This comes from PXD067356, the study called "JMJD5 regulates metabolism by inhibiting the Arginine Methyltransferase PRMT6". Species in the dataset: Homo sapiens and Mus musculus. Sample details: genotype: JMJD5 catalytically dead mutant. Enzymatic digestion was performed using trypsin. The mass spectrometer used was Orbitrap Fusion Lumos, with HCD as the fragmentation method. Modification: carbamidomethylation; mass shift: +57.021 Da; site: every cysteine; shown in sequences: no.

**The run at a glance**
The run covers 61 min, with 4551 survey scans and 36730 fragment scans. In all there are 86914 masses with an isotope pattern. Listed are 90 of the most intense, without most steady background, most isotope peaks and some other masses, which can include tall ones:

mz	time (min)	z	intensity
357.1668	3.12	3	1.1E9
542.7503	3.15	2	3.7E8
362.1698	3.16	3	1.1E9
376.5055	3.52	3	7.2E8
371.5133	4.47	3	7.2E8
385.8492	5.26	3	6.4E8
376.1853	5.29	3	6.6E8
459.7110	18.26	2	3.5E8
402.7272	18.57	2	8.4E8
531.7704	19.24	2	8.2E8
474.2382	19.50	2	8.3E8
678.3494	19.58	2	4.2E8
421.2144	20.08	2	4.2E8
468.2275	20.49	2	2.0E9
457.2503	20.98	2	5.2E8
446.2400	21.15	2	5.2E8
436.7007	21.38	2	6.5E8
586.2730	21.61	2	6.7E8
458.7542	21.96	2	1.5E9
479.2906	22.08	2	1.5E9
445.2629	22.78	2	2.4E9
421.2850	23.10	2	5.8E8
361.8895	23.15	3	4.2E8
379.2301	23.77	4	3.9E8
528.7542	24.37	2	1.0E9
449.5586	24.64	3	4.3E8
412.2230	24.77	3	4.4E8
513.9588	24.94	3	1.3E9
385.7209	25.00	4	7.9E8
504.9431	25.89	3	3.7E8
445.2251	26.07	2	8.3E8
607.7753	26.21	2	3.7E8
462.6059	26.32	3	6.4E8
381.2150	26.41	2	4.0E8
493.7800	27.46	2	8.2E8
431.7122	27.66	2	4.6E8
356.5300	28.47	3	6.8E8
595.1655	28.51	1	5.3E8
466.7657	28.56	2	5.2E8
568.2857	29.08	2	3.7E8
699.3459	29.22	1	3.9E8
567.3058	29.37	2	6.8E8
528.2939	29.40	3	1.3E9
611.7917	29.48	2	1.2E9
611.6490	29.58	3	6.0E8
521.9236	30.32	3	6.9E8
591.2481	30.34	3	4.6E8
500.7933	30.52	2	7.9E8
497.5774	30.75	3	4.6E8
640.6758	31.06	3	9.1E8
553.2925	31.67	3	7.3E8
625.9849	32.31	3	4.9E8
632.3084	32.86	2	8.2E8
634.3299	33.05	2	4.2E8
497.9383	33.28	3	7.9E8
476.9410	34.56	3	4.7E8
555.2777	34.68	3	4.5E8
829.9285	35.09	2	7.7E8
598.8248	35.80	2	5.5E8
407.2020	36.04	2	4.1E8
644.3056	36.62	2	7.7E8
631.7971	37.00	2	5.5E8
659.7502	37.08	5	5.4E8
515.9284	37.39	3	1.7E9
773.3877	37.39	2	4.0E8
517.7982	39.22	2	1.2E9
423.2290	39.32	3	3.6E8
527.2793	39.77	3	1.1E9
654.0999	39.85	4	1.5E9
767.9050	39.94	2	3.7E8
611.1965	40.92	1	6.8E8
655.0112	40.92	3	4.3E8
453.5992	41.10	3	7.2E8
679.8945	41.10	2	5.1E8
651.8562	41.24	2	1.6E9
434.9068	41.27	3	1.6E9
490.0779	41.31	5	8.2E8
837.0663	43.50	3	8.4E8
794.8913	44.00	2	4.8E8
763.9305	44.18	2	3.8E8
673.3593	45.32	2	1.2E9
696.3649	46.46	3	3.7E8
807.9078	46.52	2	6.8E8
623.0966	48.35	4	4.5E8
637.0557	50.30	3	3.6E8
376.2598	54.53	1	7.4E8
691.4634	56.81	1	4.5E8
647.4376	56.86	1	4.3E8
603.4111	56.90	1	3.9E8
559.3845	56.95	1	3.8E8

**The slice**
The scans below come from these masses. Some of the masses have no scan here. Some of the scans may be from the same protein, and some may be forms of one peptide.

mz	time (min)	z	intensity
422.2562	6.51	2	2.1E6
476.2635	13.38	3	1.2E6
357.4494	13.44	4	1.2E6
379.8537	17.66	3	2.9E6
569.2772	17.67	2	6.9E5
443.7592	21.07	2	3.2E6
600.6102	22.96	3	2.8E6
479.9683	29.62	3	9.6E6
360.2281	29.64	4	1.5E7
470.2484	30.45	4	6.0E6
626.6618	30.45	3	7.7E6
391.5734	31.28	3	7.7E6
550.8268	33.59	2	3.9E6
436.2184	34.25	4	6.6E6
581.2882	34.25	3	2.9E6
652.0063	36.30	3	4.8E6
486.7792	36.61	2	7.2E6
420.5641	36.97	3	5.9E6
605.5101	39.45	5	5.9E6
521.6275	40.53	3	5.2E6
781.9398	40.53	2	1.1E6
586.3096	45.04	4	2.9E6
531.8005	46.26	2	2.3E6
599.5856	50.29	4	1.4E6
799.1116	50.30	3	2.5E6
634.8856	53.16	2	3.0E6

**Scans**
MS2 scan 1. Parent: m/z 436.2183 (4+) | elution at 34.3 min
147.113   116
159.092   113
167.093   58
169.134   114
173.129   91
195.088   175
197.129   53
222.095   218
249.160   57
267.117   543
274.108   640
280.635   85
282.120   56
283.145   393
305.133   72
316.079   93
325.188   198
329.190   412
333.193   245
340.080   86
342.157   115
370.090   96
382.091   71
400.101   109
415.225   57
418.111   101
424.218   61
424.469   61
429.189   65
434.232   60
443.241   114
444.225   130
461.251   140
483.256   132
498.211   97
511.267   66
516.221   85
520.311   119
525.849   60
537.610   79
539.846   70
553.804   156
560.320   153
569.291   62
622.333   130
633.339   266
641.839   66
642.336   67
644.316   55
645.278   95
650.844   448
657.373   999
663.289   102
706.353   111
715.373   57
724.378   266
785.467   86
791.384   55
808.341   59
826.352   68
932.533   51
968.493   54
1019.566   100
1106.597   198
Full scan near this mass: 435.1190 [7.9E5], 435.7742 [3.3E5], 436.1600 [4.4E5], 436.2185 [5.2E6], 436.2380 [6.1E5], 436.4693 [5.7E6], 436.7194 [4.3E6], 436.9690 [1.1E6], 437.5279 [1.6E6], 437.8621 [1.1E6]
Fragment assignments: 147.11: y1, 333.19: y2, 461.25: y3, 560.32: y4, 657.37: y5, 329.19: y5++, 785.47: y6, 932.53: y7, 1019.57: y8, 1106.60: y9, 553.80: y9++, 622.33: y10++, 415.23: y10+++, 650.84: y11++, 434.23: y11+++, 724.38: y12++, 483.26: y12+++, 537.61: y13+++, 443.24: y3-H2O, 444.23: y3-NH3, 641.84: y11-H2O++, 642.34: y11-NH3++, 715.37: y12-H2O++, 267.12: a2, 167.09: internal-GH-CO, 169.13: internal-PV-CO, 195.09: internal-GH, 197.13: internal-PV, 282.12: internal-GHS, 325.19: internal-PVQ, 342.16: internal-FGH, 429.19: internal-FGHS, 511.27: internal-PVQW, 159.09: Imm-W
Leading candidate: MYFGHSSFKPVQWK 99%

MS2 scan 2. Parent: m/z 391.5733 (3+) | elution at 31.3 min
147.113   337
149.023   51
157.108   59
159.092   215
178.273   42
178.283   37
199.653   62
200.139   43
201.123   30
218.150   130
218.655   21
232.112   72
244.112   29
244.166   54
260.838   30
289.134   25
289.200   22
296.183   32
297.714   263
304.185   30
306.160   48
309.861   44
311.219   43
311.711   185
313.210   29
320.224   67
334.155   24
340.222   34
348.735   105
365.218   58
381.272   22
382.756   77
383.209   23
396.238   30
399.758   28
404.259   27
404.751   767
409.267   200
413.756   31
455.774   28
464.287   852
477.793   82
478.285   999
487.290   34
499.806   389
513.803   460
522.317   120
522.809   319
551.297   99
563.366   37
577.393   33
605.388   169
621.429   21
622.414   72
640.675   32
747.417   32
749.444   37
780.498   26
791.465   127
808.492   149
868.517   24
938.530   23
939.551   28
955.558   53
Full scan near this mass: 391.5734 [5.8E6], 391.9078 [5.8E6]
Fragment assignments: 147.11: y1, 218.15: y2, 365.22: y3, 551.30: y4, 747.42: y6, 313.21: b2, 157.11: b2++, 622.41: b5, 311.71: b5++, 808.49: b6, 404.75: b6++, 955.56: b7, 478.29: b7++, 513.80: b8++, 200.14: y2-H2O, 201.12: y2-NH3, 296.18: b2-NH3, 409.27: b3-NH3, 605.39: b5-NH3, 791.47: b6-NH3, 396.24: b6-NH3++, 938.53: b7-NH3, 780.50: a6, 306.16: internal-WF-CO, 334.16: internal-WF, 383.21: internal-PVW, 159.09: Imm-W
Leading candidate: RRLPVWFAK 99%

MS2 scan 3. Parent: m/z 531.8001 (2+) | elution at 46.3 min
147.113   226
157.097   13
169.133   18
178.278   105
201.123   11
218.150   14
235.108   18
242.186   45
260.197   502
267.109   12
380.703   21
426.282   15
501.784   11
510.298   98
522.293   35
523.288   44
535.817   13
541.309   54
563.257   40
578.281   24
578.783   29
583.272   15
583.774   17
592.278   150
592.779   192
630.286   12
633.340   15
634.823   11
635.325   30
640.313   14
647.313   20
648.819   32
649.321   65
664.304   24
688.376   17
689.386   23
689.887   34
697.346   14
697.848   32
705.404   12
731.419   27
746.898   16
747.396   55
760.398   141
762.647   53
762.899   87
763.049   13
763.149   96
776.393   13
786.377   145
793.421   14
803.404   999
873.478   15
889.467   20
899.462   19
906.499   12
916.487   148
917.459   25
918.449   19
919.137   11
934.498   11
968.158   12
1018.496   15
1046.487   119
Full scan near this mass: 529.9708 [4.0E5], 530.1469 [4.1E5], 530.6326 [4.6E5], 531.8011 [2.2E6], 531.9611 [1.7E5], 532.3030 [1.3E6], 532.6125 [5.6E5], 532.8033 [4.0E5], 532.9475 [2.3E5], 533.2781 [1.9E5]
Fragment assignments: 147.11: y1, 260.20: y2, 522.29: y4, 793.42: y6, 906.50: y7, 157.10: b1, 426.28: b3, 541.31: b4, 688.38: b5, 803.40: b6, 916.49: b7, 776.39: y6-NH3, 786.38: b6-NH3, 899.46: b7-NH3, 242.19: a2, 523.29: p-NH3++
Leading candidate: (+43.01)-LLRDFDIK 85%; alternatively other 15%

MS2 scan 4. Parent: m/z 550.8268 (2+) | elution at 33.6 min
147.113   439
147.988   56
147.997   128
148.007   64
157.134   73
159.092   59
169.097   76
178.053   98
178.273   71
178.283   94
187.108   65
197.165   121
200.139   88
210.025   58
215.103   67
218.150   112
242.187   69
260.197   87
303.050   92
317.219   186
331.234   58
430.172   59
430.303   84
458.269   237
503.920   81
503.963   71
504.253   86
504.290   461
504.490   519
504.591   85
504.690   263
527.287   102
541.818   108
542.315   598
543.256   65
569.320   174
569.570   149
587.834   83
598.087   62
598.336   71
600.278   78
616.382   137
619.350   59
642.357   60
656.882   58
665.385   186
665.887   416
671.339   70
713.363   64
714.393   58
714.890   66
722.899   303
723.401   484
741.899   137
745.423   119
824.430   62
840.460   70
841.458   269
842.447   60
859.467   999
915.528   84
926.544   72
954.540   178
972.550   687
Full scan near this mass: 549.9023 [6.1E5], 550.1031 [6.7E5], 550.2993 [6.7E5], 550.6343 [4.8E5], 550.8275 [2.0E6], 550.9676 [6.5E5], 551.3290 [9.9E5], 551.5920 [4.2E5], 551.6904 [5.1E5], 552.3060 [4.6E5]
Fragment assignments: 147.11: y1, 260.20: y2, 317.22: y3, 430.30: y4, 616.38: y5, 745.42: y6, 859.47: y7, 972.55: y8, 242.19: b2, 841.46: b7, 954.54: b8, 842.45: y7-NH3, 824.43: b7-NH3, 926.54: a8, 541.82: p-H2O++, 542.32: p-NH3++, 430.17: internal-NEW, 543.26: internal-INEW, 159.09: Imm-W
Leading candidate: KINEWLGIK 99%

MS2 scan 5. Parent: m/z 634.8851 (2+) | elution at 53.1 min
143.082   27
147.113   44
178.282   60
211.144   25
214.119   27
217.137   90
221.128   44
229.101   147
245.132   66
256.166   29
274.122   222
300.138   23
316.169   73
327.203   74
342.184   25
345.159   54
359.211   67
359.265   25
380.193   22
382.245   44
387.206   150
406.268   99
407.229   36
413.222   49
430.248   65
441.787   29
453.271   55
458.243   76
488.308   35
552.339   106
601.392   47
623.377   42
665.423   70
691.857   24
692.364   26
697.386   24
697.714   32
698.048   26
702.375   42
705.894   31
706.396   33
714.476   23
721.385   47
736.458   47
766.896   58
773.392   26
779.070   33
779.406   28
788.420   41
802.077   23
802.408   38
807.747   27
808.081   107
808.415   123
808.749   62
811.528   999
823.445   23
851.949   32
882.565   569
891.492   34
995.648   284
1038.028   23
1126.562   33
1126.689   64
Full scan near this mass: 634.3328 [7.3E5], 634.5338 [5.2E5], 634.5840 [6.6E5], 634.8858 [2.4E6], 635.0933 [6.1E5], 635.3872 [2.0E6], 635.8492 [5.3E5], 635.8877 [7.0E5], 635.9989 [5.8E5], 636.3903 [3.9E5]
Fragment assignments: 147.11: y1, 359.27: y3, 488.31: y4, 601.39: y5, 714.48: y6, 811.53: y7, 406.27: y7++, 882.57: y8, 441.79: y8++, 995.65: y9, 1126.69: y10, 143.08: b2, 274.12: b3, 387.21: b4, 458.24: b5, 359.21: a4, 430.25: a5, 211.14: internal-PL, 217.14: internal-ML-CO, 245.13: internal-ML, 316.17: internal-AML, 413.22: internal-MLAP, 453.27: internal-PLLE, 552.34: internal-PLLEV, 665.42: internal-PLLEVI
Leading candidate: AAMLAPLLEVIK 99%
Likely also present: EHLLLDLGLEAEYRIQVHPYK/4 at m/z 634.84, with 380.19: b3, 407.23: y3, 721.39: b6, 891.49: b8

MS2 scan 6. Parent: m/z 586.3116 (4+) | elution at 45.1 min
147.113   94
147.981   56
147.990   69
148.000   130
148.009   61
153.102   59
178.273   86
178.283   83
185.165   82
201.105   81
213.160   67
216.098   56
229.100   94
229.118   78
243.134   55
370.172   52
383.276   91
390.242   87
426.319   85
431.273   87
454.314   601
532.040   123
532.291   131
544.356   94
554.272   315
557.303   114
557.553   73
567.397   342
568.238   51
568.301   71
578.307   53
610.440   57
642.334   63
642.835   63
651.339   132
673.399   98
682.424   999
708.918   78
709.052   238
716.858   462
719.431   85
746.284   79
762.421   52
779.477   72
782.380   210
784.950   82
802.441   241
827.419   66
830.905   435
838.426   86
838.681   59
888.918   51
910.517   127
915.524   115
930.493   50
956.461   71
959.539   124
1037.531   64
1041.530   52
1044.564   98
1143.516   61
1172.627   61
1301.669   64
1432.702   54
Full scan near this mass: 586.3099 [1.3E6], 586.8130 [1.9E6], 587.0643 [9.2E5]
Fragment assignments: 147.11: y1, 431.27: y3, 544.36: y4, 673.40: y5, 802.44: y6, 915.52: y7, 1044.56: y8, 1172.63: y9, 1301.67: y10, 651.34: y10++, 1432.70: y11, 716.86: y11++, 782.38: y12++, 830.91: y13++, 554.27: y13+++, 383.28: b3, 454.31: b4, 567.40: b5, 682.42: b6, 779.48: b7, 390.24: b7++, 910.52: b8, 578.31: y9-NH3++, 642.33: y10-H2O++, 426.32: a4, 201.11: internal-PM-CO, 229.10: internal-PM, 229.12: internal-LD, 243.13: internal-EI, 746.28: internal-PMMEQE, 642.84: y10-H2O++ 13C
Leading candidate: RLLALDPMMEQEIEEIRQK 99%

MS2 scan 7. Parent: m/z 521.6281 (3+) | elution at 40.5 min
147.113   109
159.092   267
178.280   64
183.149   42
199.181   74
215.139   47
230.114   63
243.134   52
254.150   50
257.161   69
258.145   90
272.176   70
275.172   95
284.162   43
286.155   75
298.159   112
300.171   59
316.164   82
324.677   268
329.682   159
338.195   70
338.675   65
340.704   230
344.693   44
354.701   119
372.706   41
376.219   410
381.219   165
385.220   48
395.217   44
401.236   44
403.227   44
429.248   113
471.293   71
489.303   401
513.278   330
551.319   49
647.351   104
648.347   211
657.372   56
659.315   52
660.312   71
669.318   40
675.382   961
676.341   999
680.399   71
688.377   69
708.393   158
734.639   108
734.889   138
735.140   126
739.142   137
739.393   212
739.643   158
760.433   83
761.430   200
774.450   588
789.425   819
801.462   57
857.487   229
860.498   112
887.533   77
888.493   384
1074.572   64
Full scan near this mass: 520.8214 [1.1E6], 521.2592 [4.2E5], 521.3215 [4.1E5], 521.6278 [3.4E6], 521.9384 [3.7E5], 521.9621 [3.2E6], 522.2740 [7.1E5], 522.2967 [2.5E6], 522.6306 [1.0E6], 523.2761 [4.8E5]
Fragment assignments: 147.11: y1, 275.17: y2, 376.22: y3, 489.30: y4, 675.38: y5, 338.20: y5++, 774.45: y6, 887.53: y7, 647.35: y10++, 385.22: b3, 513.28: b4, 676.34: b5, 338.68: b5++, 789.43: b6, 395.22: b6++, 888.49: b7, 1074.57: b8, 257.16: y2-H2O, 258.15: y2-NH3, 471.29: y4-H2O, 657.37: y5-H2O, 329.68: y5-NH3++, 659.32: b5-NH3, 648.35: a5, 761.43: a6, 860.50: a7, 215.14: internal-LT, 230.11: internal-TQ, 272.18: internal-WL-CO, 286.16: internal-VW, 300.17: internal-WL, 159.09: Imm-W
Leading candidate: IRDQYLVWLTQK 99%

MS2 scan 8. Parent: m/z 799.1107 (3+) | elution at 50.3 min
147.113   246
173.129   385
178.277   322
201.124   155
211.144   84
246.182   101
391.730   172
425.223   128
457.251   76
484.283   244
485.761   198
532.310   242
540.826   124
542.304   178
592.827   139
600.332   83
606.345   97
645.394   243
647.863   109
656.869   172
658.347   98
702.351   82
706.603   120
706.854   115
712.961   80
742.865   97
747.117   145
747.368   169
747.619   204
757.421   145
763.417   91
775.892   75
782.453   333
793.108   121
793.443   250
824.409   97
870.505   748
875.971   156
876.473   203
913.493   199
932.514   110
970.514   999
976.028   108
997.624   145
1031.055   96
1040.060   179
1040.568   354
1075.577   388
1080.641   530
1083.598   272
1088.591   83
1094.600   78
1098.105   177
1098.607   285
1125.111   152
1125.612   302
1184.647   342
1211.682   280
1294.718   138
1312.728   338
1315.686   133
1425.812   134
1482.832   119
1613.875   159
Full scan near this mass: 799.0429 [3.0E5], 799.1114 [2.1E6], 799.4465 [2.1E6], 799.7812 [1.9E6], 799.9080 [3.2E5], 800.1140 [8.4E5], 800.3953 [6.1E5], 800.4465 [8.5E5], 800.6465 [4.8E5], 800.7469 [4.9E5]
Fragment assignments: 147.11: y1, 246.18: y2, 532.31: y5, 645.39: y6, 782.45: y7, 391.73: y7++, 913.49: y8, 457.25: y8++, 970.51: y9, 485.76: y9++, 1083.60: y10, 542.30: y10++, 1184.65: y11, 592.83: y11++, 1315.69: y12, 658.35: y12++, 763.42: y14++, 1098.11: y20++, 201.12: b2, 757.42: b7, 870.51: b8, 484.28: b9++, 1080.64: b10, 540.83: b10++, 1211.68: b11, 606.35: b11++, 1312.73: b12, 656.87: b12++, 1425.81: b13, 1482.83: b14, 1613.88: b15, 875.97: b16++, 932.51: b17++, 976.03: b18++, 1040.06: b19++, 1075.58: b20++, 1125.11: b21++, 1294.72: b12-H2O, 647.86: b12-H2O++, 1031.06: b19-H2O++, 173.13: a2, 793.11: p-H2O+++, 793.44: p-NH3+++, 211.14: internal-LP, 876.47: b16++ 13C, 1040.57: b19++ 13C, 1098.61: y20++ 13C, 1125.61: b21++ 13C
Leading candidate: SIAESRILPLMTIGMHLSQAVK 99%

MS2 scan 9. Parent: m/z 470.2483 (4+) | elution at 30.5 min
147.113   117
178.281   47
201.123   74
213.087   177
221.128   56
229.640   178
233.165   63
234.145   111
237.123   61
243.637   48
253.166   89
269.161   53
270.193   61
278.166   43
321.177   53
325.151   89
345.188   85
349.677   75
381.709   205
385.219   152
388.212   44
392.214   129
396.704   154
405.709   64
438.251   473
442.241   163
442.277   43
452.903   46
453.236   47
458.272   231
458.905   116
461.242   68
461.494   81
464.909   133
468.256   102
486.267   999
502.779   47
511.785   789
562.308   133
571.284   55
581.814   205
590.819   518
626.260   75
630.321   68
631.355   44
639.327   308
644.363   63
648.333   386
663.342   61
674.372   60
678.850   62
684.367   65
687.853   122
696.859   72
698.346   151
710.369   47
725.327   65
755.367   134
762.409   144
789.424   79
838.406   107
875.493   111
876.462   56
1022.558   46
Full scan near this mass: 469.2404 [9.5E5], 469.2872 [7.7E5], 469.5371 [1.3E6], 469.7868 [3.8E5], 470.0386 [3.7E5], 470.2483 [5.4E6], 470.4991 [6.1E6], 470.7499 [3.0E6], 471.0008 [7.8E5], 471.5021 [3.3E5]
Fragment assignments: 147.11: y1, 234.15: y2, 321.18: y3, 392.21: y4, 663.34: y6, 762.41: y7, 381.71: y7++, 875.49: y8, 438.25: y8++, 1022.56: y9, 511.79: y9++, 562.31: y10++, 590.82: y11++, 648.33: y12++, 696.86: y13++, 464.91: y13+++, 270.19: b2, 385.22: b3, 486.27: b4, 243.64: b4++, 698.35: b6, 349.68: b6++, 755.37: b7, 502.78: y9-H2O++, 581.81: y11-H2O++, 639.33: y12-H2O++, 687.85: y13-H2O++, 253.17: b2-NH3, 468.26: b4-H2O, 838.41: b8-H2O, 458.27: a4, 213.09: internal-PD, 442.24: internal-VRDA
Leading candidate: LRDTPDGTFLVRDASSK 99%

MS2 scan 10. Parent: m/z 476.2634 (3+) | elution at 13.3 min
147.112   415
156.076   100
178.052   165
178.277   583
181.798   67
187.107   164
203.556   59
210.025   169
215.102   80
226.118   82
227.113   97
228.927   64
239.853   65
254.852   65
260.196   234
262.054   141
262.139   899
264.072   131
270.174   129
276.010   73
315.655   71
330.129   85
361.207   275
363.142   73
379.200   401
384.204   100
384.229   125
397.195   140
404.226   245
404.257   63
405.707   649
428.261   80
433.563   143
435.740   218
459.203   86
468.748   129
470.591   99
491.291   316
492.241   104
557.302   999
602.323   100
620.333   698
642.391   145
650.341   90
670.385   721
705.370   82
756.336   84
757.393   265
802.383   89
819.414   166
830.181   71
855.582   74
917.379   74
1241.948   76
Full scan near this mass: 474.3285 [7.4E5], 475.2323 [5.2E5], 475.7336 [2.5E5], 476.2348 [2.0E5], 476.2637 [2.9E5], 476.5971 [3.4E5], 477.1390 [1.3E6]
Fragment assignments: 147.11: y1, 404.26: y3, 491.29: y4, 620.33: y5, 757.39: y6, 379.20: y6++, 435.74: y7++, 428.26: b4, 557.30: b5, 670.39: b6, 404.23: b7++, 468.75: b8++, 602.32: y5-H2O, 227.11: b2-NH3, 642.39: a6, 470.59: p-NH3+++
Leading candidate: SRIAEIHESRTK 99%

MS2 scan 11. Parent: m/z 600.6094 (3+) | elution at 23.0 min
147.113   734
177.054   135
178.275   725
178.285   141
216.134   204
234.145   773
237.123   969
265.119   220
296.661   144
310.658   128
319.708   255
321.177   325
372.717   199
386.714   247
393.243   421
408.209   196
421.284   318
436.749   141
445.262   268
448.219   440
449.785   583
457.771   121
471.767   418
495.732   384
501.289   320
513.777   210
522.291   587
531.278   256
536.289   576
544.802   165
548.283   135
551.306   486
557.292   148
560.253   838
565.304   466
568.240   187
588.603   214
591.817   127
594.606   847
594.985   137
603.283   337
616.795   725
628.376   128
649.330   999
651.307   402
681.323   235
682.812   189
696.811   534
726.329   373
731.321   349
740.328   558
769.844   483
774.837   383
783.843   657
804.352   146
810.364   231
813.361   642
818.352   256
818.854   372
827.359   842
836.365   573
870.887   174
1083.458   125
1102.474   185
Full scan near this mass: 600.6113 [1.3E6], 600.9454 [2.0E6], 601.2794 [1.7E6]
Fragment assignments: 147.11: y1, 234.15: y2, 321.18: y3, 408.21: y4, 568.24: y5, 681.32: y6, 810.36: y7, 1083.46: y10, 237.12: b3++, 310.66: b4++, 495.73: b8++, 560.25: b9++, 616.80: b10++, 696.81: b11++, 740.33: b12++, 783.84: b13++, 827.36: b14++, 216.13: y2-H2O, 813.36: y14-H2O++, 603.28: b4-NH3, 1102.47: b9-NH3, 731.32: b12-H2O++, 774.84: b13-H2O++, 818.35: b14-H2O++, 594.61: p-H2O+++, 818.85: b14-H2O++ 13C
Leading candidate: RRCFPGSEEICSSSK 99%

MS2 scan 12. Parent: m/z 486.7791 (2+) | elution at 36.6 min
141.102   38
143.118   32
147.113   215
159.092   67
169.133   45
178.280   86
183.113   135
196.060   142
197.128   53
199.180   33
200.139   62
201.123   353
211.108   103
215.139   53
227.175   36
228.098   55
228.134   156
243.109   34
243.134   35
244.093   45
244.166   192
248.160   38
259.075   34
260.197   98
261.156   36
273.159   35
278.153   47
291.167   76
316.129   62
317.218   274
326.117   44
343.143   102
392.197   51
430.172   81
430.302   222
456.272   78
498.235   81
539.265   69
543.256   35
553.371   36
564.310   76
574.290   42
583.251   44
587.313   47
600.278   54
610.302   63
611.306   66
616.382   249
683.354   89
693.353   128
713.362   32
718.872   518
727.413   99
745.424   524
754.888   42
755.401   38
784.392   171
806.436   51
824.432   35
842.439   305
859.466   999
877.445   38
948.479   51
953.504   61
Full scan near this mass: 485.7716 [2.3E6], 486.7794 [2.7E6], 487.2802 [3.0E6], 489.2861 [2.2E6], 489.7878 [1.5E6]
Relative to scan 4, this peptide measures about 128.10 Da lighter. Shared peaks include that scan's y1, y2, y3, y4, y5, y6 and y7. Moved by the same mass: scan 4's b7 to 713.36 (b6 here).
Fragment assignments: 147.11: y1, 260.20: y2, 317.22: y3, 430.30: y4, 616.38: y5, 745.42: y6, 859.47: y7, 228.13: b2, 543.26: b4, 713.36: b6, 727.41: y6-H2O, 842.44: y7-NH3, 211.11: b2-NH3, 200.14: a2, 244.09: internal-NE, 316.13: internal-EW, 430.17: internal-NEW, 159.09: Imm-W
Leading candidate: INEWLGIK 99%

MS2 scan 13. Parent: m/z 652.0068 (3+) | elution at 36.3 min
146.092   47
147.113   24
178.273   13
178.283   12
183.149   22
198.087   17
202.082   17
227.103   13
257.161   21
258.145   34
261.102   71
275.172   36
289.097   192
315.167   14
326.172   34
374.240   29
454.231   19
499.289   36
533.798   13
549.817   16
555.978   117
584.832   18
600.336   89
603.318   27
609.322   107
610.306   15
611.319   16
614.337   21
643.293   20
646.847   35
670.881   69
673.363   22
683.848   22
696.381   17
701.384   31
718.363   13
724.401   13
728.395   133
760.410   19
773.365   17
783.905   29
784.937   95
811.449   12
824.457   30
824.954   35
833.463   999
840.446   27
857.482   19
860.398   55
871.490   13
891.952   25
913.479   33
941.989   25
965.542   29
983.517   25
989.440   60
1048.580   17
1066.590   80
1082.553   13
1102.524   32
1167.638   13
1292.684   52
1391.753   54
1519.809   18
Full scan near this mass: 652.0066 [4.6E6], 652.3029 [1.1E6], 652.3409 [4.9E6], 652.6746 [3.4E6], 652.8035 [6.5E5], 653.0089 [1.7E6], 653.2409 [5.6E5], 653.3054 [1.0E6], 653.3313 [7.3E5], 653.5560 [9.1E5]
Fragment assignments: 147.11: y1, 275.17: y2, 374.24: y3, 600.34: y5, 701.38: y6, 871.49: y8, 549.82: y10++, 614.34: y11++, 670.88: y12++, 728.40: y13++, 784.94: y14++, 833.46: y15++, 555.98: y15+++, 913.48: y16++, 609.32: y16+++, 941.99: y17++, 289.10: b3, 257.16: y2-H2O, 258.15: y2-NH3, 824.46: y15-H2O++, 824.95: y15-NH3++, 261.10: a3, 227.10: internal-PE, 326.17: internal-PLD, 454.23: internal-PEVQ, 724.40: internal-PLDLER
Leading candidate: AGCPLDLERAGLTPEVQK 99%
Likely also present: NSLESYAFNMK/2 at m/z 652.30, with 202.08: b2, 315.17: b3, 610.31: y5, 773.37: y6, 860.40: y7, 989.44: y8, 1102.52: y9

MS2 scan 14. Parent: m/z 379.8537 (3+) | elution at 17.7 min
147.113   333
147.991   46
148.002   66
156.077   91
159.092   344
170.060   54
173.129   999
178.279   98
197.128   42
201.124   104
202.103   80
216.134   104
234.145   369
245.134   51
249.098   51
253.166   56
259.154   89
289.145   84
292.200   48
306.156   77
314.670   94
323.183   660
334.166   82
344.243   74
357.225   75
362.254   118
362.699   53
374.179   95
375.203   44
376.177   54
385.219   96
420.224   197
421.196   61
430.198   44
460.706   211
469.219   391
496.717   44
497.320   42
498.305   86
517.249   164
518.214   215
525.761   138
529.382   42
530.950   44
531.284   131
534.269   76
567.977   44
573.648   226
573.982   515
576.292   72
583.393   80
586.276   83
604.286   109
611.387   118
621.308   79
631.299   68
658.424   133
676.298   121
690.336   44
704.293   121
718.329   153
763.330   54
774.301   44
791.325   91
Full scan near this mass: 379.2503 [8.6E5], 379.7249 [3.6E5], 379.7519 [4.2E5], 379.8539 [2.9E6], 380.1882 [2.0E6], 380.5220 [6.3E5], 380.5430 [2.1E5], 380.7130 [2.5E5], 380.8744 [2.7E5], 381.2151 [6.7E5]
Fragment assignments: 147.11: y1, 234.15: y2, 420.22: y3, 534.27: y4, 469.22: y7++, 525.76: y8++, 201.12: b2, 357.23: b3, 604.29: b5, 718.33: b6, 216.13: y2-H2O, 202.10: y3-NH3++, 460.71: y7-NH3++, 586.28: b5-H2O, 173.13: a2, 576.29: a5, 690.34: a6, 374.18: p-NH3+++, 518.21: internal-RCSN, 159.09: Imm-W
Leading candidate: SIRCSNWSK 99%

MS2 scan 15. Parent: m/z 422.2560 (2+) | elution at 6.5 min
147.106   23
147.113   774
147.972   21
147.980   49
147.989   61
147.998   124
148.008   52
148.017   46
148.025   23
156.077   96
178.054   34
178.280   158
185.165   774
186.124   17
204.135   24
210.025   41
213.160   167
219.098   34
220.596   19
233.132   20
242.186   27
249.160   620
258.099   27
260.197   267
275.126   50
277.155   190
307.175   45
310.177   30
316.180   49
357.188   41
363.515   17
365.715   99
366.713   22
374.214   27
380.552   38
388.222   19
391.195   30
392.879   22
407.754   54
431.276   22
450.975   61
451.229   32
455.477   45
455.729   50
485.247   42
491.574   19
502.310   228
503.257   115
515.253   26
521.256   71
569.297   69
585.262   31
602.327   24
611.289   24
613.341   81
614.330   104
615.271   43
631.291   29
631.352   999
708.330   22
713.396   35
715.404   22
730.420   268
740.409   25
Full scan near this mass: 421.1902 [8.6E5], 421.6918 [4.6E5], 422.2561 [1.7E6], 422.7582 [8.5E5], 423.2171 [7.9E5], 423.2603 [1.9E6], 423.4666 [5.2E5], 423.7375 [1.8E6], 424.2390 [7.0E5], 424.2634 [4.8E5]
Fragment assignments: 147.11: y1, 431.28: y3, 502.31: y4, 631.35: y5, 316.18: y5++, 730.42: y6, 365.72: y6++, 213.16: b2, 613.34: y5-H2O, 614.33: y5-NH3, 307.18: y5-H2O++, 713.40: y6-NH3, 185.17: a2, 357.19: internal-EAR, 485.25: internal-EARQ
Leading candidate: LVEARQK 90%

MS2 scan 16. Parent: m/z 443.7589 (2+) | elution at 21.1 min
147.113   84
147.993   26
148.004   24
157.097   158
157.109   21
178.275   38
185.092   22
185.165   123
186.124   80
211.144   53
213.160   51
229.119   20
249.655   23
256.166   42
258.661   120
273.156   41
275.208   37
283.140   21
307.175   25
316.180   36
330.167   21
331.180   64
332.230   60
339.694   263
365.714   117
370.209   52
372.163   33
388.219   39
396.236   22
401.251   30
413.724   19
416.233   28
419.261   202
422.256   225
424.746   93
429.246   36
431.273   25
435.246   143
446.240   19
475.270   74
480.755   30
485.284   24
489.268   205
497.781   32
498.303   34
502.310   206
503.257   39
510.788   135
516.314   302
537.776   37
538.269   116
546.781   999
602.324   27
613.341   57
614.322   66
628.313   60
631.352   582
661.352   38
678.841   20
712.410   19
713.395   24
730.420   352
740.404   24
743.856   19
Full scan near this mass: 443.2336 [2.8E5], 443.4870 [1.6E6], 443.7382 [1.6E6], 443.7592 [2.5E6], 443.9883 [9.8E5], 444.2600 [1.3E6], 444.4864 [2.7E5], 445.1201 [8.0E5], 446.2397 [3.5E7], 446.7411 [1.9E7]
Against scan 15, the neutral mass is about 43.01 Da heavier. Shared peaks include scan 15's y1, y3, y4, y5, y5++, y6 and y6++. Moved by the same mass: scan 15's b2 to 256.17.
Fragment assignments: 147.11: y1, 431.27: y3, 502.31: y4, 631.35: y5, 316.18: y5++, 730.42: y6, 365.71: y6++, 157.10: b1, 256.17: b2, 740.40: b6, 485.28: y4-NH3, 613.34: y5-H2O, 614.32: y5-NH3, 307.18: y5-H2O++, 712.41: y6-H2O, 713.40: y6-NH3, 435.25: p-NH3++
Leading candidate: (+43.01)-LVEARQK 70%; alternatively other 30%

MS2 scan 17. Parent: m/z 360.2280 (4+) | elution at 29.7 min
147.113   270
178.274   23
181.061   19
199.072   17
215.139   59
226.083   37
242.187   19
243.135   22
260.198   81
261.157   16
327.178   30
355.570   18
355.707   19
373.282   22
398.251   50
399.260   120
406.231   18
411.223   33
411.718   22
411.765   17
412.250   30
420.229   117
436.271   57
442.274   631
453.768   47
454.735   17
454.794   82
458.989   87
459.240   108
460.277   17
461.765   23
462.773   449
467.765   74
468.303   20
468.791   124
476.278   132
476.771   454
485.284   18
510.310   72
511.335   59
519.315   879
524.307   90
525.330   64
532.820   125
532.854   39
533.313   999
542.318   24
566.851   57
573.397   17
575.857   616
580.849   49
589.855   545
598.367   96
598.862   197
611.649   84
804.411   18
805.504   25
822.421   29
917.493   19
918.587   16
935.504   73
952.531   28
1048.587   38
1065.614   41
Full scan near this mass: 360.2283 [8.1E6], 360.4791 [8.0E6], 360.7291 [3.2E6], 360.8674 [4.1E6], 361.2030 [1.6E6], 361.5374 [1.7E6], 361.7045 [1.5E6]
Fragment assignments: 147.11: y1, 260.20: y2, 373.28: y3, 573.40: y5, 399.26: y10+++, 442.27: y11+++, 243.14: b2, 952.53: b8, 476.77: b8++, 1065.61: b9, 533.31: b9++, 589.86: b10++, 242.19: y2-H2O, 532.85: y9-NH3++, 935.50: b8-NH3, 467.77: b8-H2O++, 1048.59: b9-NH3, 524.31: b9-H2O++, 580.85: b10-H2O++, 215.14: a2
Leading candidate: LENPRRVSILLK 99%

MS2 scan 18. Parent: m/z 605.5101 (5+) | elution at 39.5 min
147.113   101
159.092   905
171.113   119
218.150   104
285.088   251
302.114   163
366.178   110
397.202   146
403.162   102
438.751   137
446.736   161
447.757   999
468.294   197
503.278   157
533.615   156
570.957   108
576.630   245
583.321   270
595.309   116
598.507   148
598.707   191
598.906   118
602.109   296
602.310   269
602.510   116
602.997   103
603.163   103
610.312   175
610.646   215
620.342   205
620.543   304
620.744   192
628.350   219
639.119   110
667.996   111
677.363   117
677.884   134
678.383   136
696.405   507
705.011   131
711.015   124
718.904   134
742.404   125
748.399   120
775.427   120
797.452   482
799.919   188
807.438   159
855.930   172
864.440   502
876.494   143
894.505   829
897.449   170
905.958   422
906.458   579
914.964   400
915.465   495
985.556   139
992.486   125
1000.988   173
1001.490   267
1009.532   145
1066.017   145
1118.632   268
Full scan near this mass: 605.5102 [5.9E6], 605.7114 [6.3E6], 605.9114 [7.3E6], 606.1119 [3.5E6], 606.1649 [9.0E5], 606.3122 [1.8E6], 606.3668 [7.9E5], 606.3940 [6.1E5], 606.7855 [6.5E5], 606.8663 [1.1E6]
Fragment assignments: 147.11: y1, 218.15: y2, 468.29: y4, 583.32: y5, 696.41: y6, 797.45: y7, 894.51: y8, 447.76: y8++, 1009.53: y9, 397.20: b6++, 446.74: b7++, 503.28: b8++, 1118.63: b9, 628.35: b10++, 677.88: b11++, 742.40: b12++, 799.92: b13++, 533.62: b13+++, 864.44: b14++, 576.63: b14+++, 914.96: b15++, 610.31: b15+++, 876.49: y8-H2O, 438.75: y8-H2O++, 1000.99: y17-H2O++, 1001.49: y17-NH3++, 855.93: b14-NH3++, 905.96: b15-H2O++, 906.46: b15-NH3++, 602.11: p-NH3^5, 302.11: internal-WD, 366.18: internal-HEV, 403.16: internal-TWD, 677.36: internal-PTLDHL, 159.09: Imm-W, 602.31: p-NH3^5 13C, 602.51: p-NH3^5 13C2, 610.65: b15+++ 13C, 678.38: b11++ 13C, 915.47: b15++ 13C
Leading candidate: QIREHEVLIHVEDETWDPTLDHLAK 99%

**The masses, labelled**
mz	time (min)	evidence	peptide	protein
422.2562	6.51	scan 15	LVEARQK	WRN
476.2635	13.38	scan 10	SRIAEIHESRTK	PIK3R2
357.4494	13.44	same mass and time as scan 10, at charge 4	SRIAEIHESRTK	PIK3R2
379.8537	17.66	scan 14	SIRCSNWSK	WRN
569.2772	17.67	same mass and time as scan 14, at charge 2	SIRCSNWSK	WRN
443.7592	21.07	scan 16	(+43.01)-LVEARQK (uncertain)	WRN, if the peptide is right
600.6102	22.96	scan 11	RRCFPGSEEICSSSK	WRN
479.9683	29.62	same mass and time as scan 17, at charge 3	LENPRRVSILLK	WRN
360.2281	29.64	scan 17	LENPRRVSILLK	WRN
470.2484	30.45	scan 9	LRDTPDGTFLVRDASSK	PIK3R2
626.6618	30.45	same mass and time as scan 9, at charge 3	LRDTPDGTFLVRDASSK	PIK3R2
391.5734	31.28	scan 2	RRLPVWFAK	WRN
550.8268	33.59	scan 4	KINEWLGIK	PIK3R2
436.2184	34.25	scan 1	MYFGHSSFKPVQWK	WRN
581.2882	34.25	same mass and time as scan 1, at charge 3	MYFGHSSFKPVQWK	WRN
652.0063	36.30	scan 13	AGCPLDLERAGLTPEVQK	WRN
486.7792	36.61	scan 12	INEWLGIK	PIK3R2
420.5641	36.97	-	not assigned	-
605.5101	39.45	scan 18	QIREHEVLIHVEDETWDPTLDHLAK	WRN
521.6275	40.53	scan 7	IRDQYLVWLTQK	PIK3R2
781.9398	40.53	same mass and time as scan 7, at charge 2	IRDQYLVWLTQK	PIK3R2
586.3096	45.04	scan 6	RLLALDPMMEQEIEEIRQK	STK4
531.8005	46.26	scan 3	(+43.01)-LLRDFDIK	WRN
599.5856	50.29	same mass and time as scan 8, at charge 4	SIAESRILPLMTIGMHLSQAVK	WRN
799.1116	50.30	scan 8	SIAESRILPLMTIGMHLSQAVK	WRN
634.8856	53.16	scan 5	AAMLAPLLEVIK	WRN

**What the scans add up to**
- Scans 1, 2, 3, 5, 8, 11, 13, 14, 15, 17 and 18: 11 peptides of Bifunctional 3'-5' exonuclease/ATP-dependent helicase WRN (WRN, Q14191). These scans cover residues 147-154, 194-202, 275-286, 332-356, 542-555, 1160-1166, 1209-1220, 1275-1314, 1372-1386 and 1405-1413 of its 1432 residues. Scan 16 may belong here too.
- Scans 4, 7, 9, 10 and 12: 5 peptides of Phosphatidylinositol 3-kinase regulatory subunit beta (PIK3R2, O00459). These scans cover residues 344-360, 530-541, 573-584 and 590-598 of its 728 residues.